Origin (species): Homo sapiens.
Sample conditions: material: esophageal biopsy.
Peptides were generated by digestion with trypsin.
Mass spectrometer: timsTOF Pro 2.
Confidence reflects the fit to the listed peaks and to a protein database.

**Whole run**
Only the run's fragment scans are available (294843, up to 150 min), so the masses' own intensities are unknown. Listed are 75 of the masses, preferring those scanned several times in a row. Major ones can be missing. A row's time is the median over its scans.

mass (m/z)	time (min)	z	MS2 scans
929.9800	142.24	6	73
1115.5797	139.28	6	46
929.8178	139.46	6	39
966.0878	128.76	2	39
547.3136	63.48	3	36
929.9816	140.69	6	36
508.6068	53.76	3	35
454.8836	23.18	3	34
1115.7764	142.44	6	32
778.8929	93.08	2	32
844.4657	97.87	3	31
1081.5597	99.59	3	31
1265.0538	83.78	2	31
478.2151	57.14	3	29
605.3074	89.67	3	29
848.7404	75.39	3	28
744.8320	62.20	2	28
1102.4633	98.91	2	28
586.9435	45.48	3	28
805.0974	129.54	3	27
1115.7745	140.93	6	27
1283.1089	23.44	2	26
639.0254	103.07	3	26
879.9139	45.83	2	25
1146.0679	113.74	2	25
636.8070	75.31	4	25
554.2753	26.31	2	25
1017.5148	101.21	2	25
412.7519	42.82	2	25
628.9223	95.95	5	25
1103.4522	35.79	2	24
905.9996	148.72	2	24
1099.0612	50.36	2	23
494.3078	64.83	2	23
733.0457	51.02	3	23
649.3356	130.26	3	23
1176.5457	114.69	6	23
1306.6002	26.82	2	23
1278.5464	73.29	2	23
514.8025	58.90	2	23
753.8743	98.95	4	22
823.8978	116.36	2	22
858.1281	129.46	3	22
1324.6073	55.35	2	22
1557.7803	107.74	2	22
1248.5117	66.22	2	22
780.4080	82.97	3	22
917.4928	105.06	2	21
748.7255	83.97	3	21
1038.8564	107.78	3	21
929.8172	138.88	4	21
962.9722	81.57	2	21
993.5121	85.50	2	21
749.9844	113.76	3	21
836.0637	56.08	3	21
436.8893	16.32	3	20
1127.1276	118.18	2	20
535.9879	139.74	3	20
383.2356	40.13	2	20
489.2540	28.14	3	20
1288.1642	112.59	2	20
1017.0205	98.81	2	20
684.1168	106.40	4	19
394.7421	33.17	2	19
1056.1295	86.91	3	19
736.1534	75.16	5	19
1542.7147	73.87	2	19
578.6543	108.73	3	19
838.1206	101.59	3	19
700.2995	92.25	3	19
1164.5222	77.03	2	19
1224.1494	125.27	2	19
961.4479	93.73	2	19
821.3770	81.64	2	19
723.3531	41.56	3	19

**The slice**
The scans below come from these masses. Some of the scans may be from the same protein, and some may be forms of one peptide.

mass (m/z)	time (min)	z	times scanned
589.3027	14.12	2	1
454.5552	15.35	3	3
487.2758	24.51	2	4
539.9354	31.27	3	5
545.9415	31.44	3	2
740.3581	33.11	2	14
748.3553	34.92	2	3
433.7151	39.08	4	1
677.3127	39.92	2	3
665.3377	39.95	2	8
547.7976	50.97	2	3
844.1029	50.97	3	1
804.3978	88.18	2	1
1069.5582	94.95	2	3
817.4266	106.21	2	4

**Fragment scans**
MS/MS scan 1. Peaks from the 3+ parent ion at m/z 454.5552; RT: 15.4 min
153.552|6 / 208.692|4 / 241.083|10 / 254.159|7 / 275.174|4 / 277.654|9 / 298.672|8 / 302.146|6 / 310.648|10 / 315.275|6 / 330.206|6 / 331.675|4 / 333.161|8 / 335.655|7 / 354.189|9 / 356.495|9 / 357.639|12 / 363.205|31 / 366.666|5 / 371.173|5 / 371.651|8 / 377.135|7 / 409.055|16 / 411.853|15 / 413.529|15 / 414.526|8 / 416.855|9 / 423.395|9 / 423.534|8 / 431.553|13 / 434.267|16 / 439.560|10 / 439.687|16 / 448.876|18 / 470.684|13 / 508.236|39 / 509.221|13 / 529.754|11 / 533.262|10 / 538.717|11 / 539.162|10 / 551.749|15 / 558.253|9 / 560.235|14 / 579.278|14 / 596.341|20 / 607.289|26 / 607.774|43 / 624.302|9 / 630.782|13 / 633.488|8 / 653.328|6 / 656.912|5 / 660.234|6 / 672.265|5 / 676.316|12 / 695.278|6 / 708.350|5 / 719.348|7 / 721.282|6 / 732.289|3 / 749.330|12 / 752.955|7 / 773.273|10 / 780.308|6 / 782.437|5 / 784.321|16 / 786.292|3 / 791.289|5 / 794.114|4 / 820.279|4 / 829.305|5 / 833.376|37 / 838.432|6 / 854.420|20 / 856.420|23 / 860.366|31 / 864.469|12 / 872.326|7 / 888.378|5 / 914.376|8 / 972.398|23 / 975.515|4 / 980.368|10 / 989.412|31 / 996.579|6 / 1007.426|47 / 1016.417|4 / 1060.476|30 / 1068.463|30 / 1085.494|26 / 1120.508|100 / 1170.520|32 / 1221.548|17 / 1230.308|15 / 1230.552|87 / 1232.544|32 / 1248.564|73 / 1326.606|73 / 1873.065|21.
Peptide call: LQLEEEQHRR + an aluminium ion in place of three protons (+23.958 Da) (site open)
Probability: 90%
Next best: none
From: Periplakin (PPL, O60437)
Interpreted peaks:
596.34  y4
298.67  y4++
854.42  y6 +EE
1007.43  y7 +E[Cation:Al]
1120.51  y8 +L
1248.56  y9 +Q
508.24  b4
708.35  y5-NH3
354.19  y5-H2O++
989.41  y7-H2O
551.75  y8-H2O++
1230.55  y9-H2O
1170.52  b9-NH3
448.88  parent-NH3+++

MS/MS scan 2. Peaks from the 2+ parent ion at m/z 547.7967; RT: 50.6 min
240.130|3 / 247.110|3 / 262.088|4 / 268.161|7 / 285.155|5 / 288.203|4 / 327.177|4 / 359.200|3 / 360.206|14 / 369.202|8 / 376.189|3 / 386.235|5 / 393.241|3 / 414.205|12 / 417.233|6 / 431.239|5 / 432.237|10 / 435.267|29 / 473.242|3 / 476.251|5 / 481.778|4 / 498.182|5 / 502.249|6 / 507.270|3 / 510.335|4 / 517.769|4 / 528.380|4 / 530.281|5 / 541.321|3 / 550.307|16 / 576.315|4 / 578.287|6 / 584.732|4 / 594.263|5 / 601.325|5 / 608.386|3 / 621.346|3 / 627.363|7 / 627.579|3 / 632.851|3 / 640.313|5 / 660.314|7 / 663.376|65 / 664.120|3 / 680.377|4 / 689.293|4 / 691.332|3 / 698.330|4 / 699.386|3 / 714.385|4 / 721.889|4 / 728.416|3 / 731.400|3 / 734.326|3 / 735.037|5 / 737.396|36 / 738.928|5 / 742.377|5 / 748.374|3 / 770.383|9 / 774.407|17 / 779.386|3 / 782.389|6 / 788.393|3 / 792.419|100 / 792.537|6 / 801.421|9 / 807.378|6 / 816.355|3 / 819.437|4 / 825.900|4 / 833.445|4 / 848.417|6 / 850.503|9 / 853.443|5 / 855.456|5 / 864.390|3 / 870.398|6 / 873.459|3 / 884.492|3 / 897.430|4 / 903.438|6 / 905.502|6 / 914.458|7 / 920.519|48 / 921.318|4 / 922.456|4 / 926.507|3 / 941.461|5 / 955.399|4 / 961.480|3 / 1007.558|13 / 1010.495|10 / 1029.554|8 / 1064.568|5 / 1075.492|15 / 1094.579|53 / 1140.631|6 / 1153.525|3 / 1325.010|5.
Peptide call: SSKELDFLR
Probability: 99%
Next best: none
From: Periplakin (PPL, O60437)
Interpreted peaks:
288.20  y2 +LR
435.27  y3 +F
550.31  y4 +D
663.38  y5 +L
792.42  y6 +E
920.52  y7 +K
1007.56  y8 +S
660.31  b6
807.38  b7 +F
774.41  y6-H2O
285.16  b3-H2O
414.21  b4-H2O
903.44  b8-NH3
779.39  a7
1094.58  parent

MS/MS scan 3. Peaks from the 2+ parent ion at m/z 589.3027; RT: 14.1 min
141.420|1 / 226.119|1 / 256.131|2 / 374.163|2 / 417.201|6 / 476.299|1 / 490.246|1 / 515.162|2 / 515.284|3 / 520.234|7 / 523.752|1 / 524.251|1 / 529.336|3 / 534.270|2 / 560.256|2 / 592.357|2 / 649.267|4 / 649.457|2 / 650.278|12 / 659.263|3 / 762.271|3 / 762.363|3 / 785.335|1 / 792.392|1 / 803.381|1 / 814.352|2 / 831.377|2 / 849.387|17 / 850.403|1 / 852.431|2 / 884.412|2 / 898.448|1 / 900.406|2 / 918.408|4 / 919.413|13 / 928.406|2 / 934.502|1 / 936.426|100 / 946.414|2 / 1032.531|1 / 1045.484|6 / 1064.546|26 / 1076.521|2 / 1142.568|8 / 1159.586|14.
Peptide call: LKSSLEEESR
Probability: 99%
Next best: none
From: Periplakin (PPL, O60437)
Interpreted peaks:
520.23  y4
649.27  y5 +E
762.36  y6 +L
849.39  y7 +S
936.43  y8 +S
529.34  b5
374.16  y3-NH3
831.38  y7-H2O
918.41  y8-H2O
919.41  y8-NH3
523.75  y9-H2O++
524.25  y9-NH3++
898.45  b8-H2O

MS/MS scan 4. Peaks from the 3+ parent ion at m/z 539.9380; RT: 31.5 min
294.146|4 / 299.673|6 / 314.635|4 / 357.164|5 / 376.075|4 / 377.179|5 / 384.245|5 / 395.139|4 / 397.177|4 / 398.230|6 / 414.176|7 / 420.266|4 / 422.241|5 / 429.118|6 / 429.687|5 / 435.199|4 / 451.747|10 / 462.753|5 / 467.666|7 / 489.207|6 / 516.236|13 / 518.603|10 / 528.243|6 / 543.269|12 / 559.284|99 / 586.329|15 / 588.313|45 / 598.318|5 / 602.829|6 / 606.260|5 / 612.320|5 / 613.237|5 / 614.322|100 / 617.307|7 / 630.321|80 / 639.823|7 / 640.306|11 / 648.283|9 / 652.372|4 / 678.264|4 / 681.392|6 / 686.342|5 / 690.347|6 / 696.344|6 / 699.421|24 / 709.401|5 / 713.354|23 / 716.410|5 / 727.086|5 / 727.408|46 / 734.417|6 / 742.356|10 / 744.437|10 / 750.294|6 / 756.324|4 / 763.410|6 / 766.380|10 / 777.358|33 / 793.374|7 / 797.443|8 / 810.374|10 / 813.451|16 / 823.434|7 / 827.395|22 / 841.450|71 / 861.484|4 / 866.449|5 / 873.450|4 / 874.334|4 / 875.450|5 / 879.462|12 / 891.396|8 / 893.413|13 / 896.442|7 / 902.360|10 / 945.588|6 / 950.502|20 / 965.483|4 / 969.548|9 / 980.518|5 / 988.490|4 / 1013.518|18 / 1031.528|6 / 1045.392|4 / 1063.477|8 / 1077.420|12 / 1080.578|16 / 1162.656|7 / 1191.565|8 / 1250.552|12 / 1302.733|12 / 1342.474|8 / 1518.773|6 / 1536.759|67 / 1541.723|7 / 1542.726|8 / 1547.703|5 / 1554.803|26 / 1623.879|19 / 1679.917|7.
Peptide call: RLQSEINM[Oxidation]AATET[Dehydrated]R
Probability: 15%
Next best: RLQSEINM[Oxidation]AAT[Dehydrated]ETR (confidence 15%); RLQSEINM[Oxidation]AATE[Dehydrated]TR (confidence 10%)
Positional isomers that this scan does not fully resolve.
From: Periplakin (PPL, O60437), if the peptide is right
Interpreted peaks for the leading candidate:
559.28  y5
630.32  y6 +A
777.36  y7 +M[Oxidation]
891.40  y8 +N
614.32  b5
727.41  b6 +I
841.45  b7 +N
988.49  b8 +M[Oxidation]
827.40  y8-CH4SO
709.40  b6-H2O
823.43  b7-H2O
713.35  b13-H2O++
586.33  a5
518.60  parent-CH4SO+++

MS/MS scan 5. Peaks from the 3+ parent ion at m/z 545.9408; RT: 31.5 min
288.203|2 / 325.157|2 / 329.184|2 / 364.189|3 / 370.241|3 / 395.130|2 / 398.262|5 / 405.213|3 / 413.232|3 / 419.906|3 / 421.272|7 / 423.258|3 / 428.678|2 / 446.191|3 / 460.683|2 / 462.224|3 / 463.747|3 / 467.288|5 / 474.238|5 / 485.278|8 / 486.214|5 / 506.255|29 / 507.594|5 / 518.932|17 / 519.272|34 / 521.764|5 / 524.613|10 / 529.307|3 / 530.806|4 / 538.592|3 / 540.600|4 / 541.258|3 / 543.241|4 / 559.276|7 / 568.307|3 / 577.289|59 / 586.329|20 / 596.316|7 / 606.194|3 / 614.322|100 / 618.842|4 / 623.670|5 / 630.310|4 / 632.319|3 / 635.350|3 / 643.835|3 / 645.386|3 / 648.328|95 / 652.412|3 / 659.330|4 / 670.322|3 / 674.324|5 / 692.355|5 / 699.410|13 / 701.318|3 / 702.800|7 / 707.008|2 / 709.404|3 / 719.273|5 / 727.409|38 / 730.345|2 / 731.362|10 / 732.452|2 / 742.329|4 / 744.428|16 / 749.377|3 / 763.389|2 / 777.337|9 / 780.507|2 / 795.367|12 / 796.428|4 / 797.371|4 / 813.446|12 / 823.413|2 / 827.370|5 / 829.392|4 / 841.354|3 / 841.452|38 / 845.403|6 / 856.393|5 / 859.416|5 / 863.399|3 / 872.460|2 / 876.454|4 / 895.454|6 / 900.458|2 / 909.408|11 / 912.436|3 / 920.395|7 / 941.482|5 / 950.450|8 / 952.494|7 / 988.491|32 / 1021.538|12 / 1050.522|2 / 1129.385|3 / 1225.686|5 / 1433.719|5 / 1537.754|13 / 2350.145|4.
Peptide call: RLQSEINM[Oxidation]AATETR
Probability: 99%
Next best: none
From: Periplakin (PPL, O60437)
Interpreted peaks:
405.21  y3 +ETR
506.26  y4 +T
577.29  y5 +A
648.33  y6 +A
795.37  y7 +M[Oxidation]
909.41  y8 +N
485.28  b4
614.32  b5 +E
727.41  b6 +I
841.45  b7 +N
988.49  b8 +M[Oxidation]
731.36  b13++
559.28  y5-H2O
630.31  y6-H2O
596.32  b5-H2O
709.40  b6-H2O
586.33  a5
699.41  a6
329.18  int(LQS)

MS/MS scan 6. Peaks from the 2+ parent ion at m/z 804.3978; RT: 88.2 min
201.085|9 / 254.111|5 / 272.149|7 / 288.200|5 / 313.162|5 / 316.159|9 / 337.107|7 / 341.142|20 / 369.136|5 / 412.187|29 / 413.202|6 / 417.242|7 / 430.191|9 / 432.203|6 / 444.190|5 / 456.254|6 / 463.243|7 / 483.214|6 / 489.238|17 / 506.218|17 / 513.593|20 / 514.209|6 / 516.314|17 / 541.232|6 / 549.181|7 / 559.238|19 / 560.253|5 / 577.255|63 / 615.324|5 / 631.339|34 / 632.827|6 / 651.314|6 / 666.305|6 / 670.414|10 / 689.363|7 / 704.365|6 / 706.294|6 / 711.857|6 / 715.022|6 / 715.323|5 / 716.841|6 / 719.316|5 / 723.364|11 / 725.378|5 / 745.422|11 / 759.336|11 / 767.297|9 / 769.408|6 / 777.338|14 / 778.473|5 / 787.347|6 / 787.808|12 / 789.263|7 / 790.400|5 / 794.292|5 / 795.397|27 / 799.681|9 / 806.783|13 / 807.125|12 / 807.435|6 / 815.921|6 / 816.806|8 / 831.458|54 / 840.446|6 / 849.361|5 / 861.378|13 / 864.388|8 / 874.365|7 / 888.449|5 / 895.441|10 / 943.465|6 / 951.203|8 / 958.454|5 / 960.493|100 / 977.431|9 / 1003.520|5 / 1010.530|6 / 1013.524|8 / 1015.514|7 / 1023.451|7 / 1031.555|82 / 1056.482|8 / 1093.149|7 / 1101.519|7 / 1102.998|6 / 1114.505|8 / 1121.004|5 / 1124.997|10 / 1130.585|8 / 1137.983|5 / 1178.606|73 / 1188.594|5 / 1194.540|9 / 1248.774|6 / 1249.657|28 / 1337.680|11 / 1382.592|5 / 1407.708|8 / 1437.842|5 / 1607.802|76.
Peptide call: AEASAFAESIDVELR
Probability: 99%
Next best: none
From: Periplakin (PPL, O60437)
Interpreted peaks:
288.20  y2 +LR
417.24  y3 +E
516.31  y4 +V
631.34  y5 +D
831.46  y7 +SI
960.49  y8 +E
1031.56  y9 +A
1178.61  y10 +F
1249.66  y11 +A
1407.71  y13 +AS
704.37  y13++
201.09  b2 +AE
430.19  b5 +ASA
577.26  b6 +F
777.34  b8 +AE
864.39  b9 +S
943.47  y8-NH3
1013.52  y9-H2O
254.11  b3-H2O
341.14  b4-H2O
412.19  b5-H2O
759.34  b8-H2O
795.40  parent-H2O++

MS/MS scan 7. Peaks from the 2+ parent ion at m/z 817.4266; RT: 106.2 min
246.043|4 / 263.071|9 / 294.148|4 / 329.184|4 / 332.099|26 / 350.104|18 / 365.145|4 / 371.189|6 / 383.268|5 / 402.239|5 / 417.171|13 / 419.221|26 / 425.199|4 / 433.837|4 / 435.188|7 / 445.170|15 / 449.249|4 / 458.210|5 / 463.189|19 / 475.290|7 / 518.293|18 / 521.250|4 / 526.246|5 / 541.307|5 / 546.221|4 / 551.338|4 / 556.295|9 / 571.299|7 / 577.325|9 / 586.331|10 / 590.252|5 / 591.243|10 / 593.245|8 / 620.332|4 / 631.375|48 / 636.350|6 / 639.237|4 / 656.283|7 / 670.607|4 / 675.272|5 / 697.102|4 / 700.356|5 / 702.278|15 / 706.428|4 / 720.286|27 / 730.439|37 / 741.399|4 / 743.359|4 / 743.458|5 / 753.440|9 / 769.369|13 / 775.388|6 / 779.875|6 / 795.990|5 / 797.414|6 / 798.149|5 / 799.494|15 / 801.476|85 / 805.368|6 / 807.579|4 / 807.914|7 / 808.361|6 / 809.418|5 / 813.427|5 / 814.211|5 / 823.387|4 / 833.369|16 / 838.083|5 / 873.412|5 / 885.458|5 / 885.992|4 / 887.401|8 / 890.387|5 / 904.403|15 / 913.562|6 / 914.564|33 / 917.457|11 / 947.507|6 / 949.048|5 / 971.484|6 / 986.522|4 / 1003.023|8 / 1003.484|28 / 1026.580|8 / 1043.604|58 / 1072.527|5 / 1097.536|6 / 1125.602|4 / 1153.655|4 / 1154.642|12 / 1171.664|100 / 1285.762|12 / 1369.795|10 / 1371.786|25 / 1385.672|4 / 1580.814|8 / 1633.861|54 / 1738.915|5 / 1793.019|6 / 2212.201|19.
Peptide call: DM[Oxidation]SIQELAVLVSGQK
Probability: 99%
Next best: none
From: Periplakin (PPL, O60437)
Interpreted peaks:
419.22  y4
518.29  y5 +V
631.38  y6 +L
730.44  y7 +V
801.48  y8 +A
914.56  y9 +L
1043.60  y10 +E
1171.66  y11 +Q
586.33  y11++
1371.79  y13 +SI
263.07  b2 +DM[Oxidation]
350.10  b3 +S
463.19  b4 +I
591.24  b5 +Q
720.29  b6 +E
833.37  b7 +L
904.40  b8 +A
1003.48  b9 +V
1026.58  y10-NH3
1153.66  y11-H2O
1154.64  y11-NH3
577.33  y11-H2O++
445.17  b4-H2O
656.28  b6-CH4SO
702.28  b6-H2O
769.37  b7-CH4SO
435.19  a4
329.18  int(SIQ)
371.19  int(IQE)

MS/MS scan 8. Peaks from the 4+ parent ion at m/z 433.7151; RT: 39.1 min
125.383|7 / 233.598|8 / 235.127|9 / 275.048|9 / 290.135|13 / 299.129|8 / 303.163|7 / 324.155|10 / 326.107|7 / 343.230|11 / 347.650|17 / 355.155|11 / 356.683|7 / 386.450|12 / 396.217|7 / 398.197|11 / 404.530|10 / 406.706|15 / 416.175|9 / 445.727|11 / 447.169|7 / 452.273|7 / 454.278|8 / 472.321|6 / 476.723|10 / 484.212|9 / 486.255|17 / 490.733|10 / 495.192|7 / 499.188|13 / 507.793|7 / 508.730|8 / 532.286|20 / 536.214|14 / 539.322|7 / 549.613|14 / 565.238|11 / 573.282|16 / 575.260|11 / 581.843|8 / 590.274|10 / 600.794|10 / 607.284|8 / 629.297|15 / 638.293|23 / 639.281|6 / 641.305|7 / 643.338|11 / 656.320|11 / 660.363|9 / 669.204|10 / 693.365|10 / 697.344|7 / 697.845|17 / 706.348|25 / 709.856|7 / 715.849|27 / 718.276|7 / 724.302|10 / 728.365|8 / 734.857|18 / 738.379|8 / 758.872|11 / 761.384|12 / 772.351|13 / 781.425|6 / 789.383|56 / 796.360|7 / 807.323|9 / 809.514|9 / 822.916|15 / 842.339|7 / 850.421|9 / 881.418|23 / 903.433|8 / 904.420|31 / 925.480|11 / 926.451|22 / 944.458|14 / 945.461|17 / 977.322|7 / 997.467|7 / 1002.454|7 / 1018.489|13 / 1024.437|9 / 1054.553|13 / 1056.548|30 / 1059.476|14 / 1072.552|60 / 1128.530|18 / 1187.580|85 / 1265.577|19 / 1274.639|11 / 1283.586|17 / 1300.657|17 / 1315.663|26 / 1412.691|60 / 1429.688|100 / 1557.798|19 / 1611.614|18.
Against scan 2, this peptide measures about 637.25 Da heavier. Shifted by that mass: scan 2's y4 to 1187.58 (y9 here), y5 to 1300.66 (y10 here), y6 to 1429.69 (y11 here), y7 to 1557.80 (y12 here).
Peptide call: SSKELDFLREENHK
Probability: 90%
Next best: none
From: Periplakin (PPL, O60437)
Interpreted peaks:
406.71  y6++
925.48  y7 +L
1072.55  y8 +F
1187.58  y9 +D
1300.66  y10 +L
1429.69  y11 +E
1557.80  y12 +K
822.92  y13++ +S
303.16  b3 +SSK
638.29  y5-H2O
639.28  y5-NH3
398.20  y6-NH3++
1054.55  y8-H2O
1412.69  y11-NH3
706.35  y11-H2O++
789.38  b7-H2O
903.43  b8-NH3
715.85  b12-H2O++
486.26  int(KELD)
532.29  int(DFLR)

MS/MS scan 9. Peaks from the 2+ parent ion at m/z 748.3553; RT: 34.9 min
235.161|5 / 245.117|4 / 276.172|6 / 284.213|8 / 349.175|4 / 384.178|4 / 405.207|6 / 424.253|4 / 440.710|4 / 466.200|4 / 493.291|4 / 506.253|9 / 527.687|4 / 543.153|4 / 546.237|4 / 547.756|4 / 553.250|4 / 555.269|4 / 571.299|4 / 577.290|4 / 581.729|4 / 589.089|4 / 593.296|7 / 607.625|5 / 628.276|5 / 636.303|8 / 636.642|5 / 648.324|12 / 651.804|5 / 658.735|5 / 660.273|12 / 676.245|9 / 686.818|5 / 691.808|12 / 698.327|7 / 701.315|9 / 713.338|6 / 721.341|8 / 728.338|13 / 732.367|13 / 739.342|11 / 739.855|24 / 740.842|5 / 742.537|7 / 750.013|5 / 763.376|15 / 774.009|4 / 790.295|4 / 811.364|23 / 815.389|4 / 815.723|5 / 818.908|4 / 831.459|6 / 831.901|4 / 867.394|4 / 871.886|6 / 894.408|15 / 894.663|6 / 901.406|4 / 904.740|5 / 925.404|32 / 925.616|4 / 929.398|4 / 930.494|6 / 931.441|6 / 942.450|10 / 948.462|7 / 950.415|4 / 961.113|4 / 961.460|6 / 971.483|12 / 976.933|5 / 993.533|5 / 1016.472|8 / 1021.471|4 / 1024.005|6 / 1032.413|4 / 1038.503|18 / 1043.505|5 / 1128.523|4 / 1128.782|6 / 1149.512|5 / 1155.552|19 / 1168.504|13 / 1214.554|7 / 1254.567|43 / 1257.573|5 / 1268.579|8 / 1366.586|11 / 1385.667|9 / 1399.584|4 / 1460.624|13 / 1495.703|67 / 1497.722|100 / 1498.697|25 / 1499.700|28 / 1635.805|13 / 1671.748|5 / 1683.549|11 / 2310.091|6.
Relative to scan 5, the neutral mass is about 140.10 Da lighter. Recurring here: that scan's y3, y4, y5 and y6.
Peptide call: LQSEINM[Dioxidation]AATETR
Probability: 90%
Next best: none
From: Periplakin (PPL, O60437)
Interpreted peaks:
276.17  y2 +TR
405.21  y3 +E
506.25  y4 +T
577.29  y5 +A
648.32  y6 +A
811.36  y7 +M[Dioxidation]
925.40  y8 +N
1038.50  y9 +I
1254.57  y11 +SE
691.81  y12++ +Q
571.30  b5
1021.47  y9-NH3
1149.51  y10-H2O
901.41  b8-H2O
739.34  parent-H2O++
739.86  parent-NH3++
1495.70  parent

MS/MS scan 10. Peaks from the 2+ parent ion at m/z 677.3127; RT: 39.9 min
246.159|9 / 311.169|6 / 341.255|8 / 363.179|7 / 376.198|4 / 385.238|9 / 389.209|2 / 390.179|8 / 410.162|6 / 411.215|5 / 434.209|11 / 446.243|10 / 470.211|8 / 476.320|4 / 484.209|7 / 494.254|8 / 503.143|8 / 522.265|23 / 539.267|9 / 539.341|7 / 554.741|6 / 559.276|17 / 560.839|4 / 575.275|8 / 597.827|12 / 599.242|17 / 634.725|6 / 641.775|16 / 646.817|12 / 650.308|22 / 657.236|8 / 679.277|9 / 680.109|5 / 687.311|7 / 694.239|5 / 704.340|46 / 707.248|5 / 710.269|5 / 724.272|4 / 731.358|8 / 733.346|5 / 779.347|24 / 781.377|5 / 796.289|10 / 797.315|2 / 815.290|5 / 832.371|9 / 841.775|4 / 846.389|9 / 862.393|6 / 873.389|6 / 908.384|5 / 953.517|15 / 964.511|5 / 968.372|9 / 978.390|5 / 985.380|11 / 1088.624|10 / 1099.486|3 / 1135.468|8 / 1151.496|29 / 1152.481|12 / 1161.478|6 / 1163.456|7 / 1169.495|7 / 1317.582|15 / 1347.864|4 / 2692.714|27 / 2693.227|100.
Peptide call: LAALEQEEAEAR plus an aluminium ion in place of three protons (+23.958 Da), site not determined
Probability: 90%
Next best: none
From: Periplakin (PPL, O60437)
Interpreted peaks:
246.16  y2 +AR
446.24  y4 +AE
575.28  y5 +E
832.37  y7 +QE
985.38  y8 +E[Cation:Al]
1169.50  y10 +AL
650.31  b6
779.35  b7 +E
908.38  b8 +E
968.37  y8-NH3
1151.50  y10-H2O
1152.48  y10-NH3
1161.48  b11-H2O

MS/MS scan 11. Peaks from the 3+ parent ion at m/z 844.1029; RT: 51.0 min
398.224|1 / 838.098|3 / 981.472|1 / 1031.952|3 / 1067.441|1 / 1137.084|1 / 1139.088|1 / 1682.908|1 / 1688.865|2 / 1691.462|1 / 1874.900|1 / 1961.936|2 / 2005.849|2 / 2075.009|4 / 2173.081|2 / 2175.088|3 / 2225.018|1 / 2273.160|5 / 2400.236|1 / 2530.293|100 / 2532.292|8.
Peptide call: EKVVLSESVQVEKGDTEQEIQR
Probability: 60%
Next best: none
From: Periplakin (PPL, O60437), if the peptide is right
Interpreted peaks:
1874.90  y16
1961.94  y17 +S
981.47  y17++
2075.01  y18 +L
2273.16  y20 +VV
1137.08  y20++
838.10  parent-H2O+++
2530.29  parent

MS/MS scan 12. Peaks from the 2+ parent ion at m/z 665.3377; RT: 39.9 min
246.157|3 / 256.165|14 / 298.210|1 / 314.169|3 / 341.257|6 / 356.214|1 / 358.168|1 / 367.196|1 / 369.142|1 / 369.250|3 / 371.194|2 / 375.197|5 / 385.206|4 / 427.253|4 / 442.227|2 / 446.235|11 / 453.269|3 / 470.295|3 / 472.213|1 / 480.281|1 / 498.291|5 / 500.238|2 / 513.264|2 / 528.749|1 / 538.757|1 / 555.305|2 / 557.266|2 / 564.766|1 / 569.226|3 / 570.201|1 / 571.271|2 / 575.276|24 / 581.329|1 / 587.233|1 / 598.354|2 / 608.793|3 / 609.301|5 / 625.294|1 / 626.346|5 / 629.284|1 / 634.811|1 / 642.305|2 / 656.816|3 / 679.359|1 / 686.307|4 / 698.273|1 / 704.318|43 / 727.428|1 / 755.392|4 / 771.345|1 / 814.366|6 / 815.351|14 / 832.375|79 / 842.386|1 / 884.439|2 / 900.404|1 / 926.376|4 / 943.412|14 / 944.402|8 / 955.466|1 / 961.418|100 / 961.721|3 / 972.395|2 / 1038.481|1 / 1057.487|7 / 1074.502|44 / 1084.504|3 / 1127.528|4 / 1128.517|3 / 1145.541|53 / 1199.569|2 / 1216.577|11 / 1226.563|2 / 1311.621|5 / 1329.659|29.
Relative to scan 10, this peptide measures about 23.95 Da lighter. Shared peaks include scan 10's y2, y4, y5 and y7. Moved by the same mass: scan 10's b6 to 626.35, b7 to 755.39, b8 to 884.44, y8 to 961.42, y10 to 1145.54.
Peptide call: LAALEQEEAEAR
Probability: 99%
Next best: none
From: Periplakin (PPL, O60437)
Interpreted peaks:
246.16  y2 +AR
375.20  y3 +E
446.24  y4 +A
575.28  y5 +E
704.32  y6 +E
832.38  y7 +Q
961.42  y8 +E
1074.50  y9 +L
1145.54  y10 +A
1216.58  y11 +A
608.79  y11++
256.17  b3 +LAA
369.25  b4 +L
498.29  b5 +E
626.35  b6 +Q
755.39  b7 +E
884.44  b8 +E
955.47  b9 +A
1084.50  b10 +E
358.17  y3-NH3
557.27  y5-H2O
686.31  y6-H2O
814.37  y7-H2O
815.35  y7-NH3
943.41  y8-H2O
944.40  y8-NH3
472.21  y8-H2O++
1057.49  y9-NH3
528.75  y9-H2O++
1127.53  y10-H2O
1128.52  y10-NH3
564.77  y10-NH3++
480.28  b5-H2O
470.30  a5
598.35  a6
656.82  parent-NH3++
1329.66  parent
314.17  int(ALE)
371.19  int(LEQ)
385.21  int(AALE)
442.23  int(ALEQ)

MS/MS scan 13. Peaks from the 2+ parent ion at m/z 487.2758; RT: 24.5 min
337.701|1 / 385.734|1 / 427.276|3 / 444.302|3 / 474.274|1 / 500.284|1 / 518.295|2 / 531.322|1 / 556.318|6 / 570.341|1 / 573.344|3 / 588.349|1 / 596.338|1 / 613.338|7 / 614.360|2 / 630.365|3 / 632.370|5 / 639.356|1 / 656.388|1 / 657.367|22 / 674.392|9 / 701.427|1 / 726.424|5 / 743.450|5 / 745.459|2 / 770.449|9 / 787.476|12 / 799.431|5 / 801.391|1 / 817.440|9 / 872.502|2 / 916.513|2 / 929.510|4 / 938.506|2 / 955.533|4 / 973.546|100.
Peptide call: GELETLRR
Probability: 95%
Next best: GELTELRR (confidence 5%)
Two adjacent residues could be the other way round.
From: Periplakin (PPL, O60437)
Interpreted peaks for the leading candidate:
444.30  y3 +LRR
674.39  y5 +ET
337.70  y5++
787.48  y6 +L
916.51  y7 +E
799.43  b7
427.28  y3-NH3
656.39  y5-H2O
657.37  y5-NH3
770.45  y6-NH3
385.73  y6-NH3++
973.55  parent
500.28  int(ETLR)

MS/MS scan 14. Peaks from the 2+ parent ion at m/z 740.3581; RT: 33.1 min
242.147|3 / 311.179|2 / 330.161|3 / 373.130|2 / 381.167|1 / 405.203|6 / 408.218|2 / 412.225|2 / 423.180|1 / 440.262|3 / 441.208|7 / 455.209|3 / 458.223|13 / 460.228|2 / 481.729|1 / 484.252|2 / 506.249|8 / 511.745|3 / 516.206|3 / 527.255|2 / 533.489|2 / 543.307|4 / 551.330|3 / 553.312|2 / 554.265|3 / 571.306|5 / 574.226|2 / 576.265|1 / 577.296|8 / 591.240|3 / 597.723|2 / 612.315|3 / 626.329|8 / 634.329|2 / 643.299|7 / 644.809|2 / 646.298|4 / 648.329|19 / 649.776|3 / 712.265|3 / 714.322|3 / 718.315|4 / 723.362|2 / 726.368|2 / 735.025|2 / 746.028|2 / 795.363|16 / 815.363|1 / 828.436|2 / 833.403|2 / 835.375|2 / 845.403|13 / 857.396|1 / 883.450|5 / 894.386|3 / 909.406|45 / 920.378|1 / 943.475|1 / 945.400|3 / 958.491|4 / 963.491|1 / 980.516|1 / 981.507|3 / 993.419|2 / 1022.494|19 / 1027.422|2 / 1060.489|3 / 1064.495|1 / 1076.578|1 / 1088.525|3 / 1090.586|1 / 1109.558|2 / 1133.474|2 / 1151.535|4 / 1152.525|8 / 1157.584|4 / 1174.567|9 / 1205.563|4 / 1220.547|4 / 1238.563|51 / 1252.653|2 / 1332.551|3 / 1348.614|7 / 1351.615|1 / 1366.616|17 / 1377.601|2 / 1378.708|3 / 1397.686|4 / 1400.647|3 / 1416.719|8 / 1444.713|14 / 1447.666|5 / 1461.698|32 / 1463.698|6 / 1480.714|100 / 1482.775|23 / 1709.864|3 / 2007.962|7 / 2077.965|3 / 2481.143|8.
Against scan 5, this peptide measures about 156.10 Da lighter. Shared peaks include that scan's y3, y4, y5, y6, y7 and y8. Shifted by that mass: scan 5's b5 to 458.22 (b4 here), b6 to 571.31 (b5 here).
Peptide call: LQSEINM[Oxidation]AATETR
Probability: 99%
Next best: none
From: Periplakin (PPL, O60437)
Interpreted peaks:
405.20  y3 +ETR
506.25  y4 +T
577.30  y5 +A
648.33  y6 +A
795.36  y7 +M[Oxidation]
909.41  y8 +N
455.21  y8++
1022.49  y9 +I
511.75  y9++
1151.54  y10 +E
576.27  y10++
1238.56  y11 +S
1366.62  y12 +Q
242.15  b2 +LQ
458.22  b4 +SE
571.31  b5 +I
845.40  y8-CH4SO
958.49  y9-CH4SO
1174.57  y11-CH4SO
1220.55  y11-H2O
1348.61  y12-H2O
815.36  b7-NH3

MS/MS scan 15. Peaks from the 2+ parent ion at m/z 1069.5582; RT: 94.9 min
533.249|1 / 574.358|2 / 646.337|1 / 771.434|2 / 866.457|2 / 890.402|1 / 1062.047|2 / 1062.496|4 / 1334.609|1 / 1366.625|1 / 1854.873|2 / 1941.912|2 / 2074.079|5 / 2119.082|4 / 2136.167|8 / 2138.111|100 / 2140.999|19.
Peptide call: YVNKDM[Oxidation]SIQELAVLVSGQK
Probability: 60%
Next best: none
From: Periplakin (PPL, O60437), if the peptide is right
Interpreted peaks:
2138.11  parent

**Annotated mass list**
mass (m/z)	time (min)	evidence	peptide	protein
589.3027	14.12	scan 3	LKSSLEEESR	PPL
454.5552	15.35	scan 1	LQLEEEQHRR with an aluminium ion in place of three protons (+23.958 Da); the site is not settled	PPL
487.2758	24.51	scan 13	GELETLRR	PPL
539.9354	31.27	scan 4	RLQSEINM[Oxidation]AATET[Dehydrated]R (only a guess)	PPL, if the peptide is right
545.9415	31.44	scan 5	RLQSEINM[Oxidation]AATETR	PPL
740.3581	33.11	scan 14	LQSEINM[Oxidation]AATETR	PPL
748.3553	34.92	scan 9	LQSEINM[Dioxidation]AATETR	PPL
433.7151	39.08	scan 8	SSKELDFLREENHK	PPL
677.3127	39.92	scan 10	LAALEQEEAEAR plus an aluminium ion in place of three protons (+23.958 Da), site not determined	PPL
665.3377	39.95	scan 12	LAALEQEEAEAR	PPL
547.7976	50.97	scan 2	SSKELDFLR	PPL
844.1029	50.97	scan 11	EKVVLSESVQVEKGDTEQEIQR (uncertain)	PPL, if the peptide is right
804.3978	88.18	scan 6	AEASAFAESIDVELR	PPL
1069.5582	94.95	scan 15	YVNKDM[Oxidation]SIQELAVLVSGQK (uncertain)	PPL, if the peptide is right
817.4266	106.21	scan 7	DM[Oxidation]SIQELAVLVSGQK	PPL

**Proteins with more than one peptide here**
- Scans 1, 2, 3, 5, 6, 7, 8, 9, 10, 12, 13 and 14: 10 peptides of Periplakin (PPL, O60437). These scans cover residues 1366-1380, 1427-1438, 1464-1473, 1478-1485, 1519-1528, 1554-1567, 1581-1594 and 1742-1756 of its 1756 residues. Scans 4, 11 and 15 may belong here too.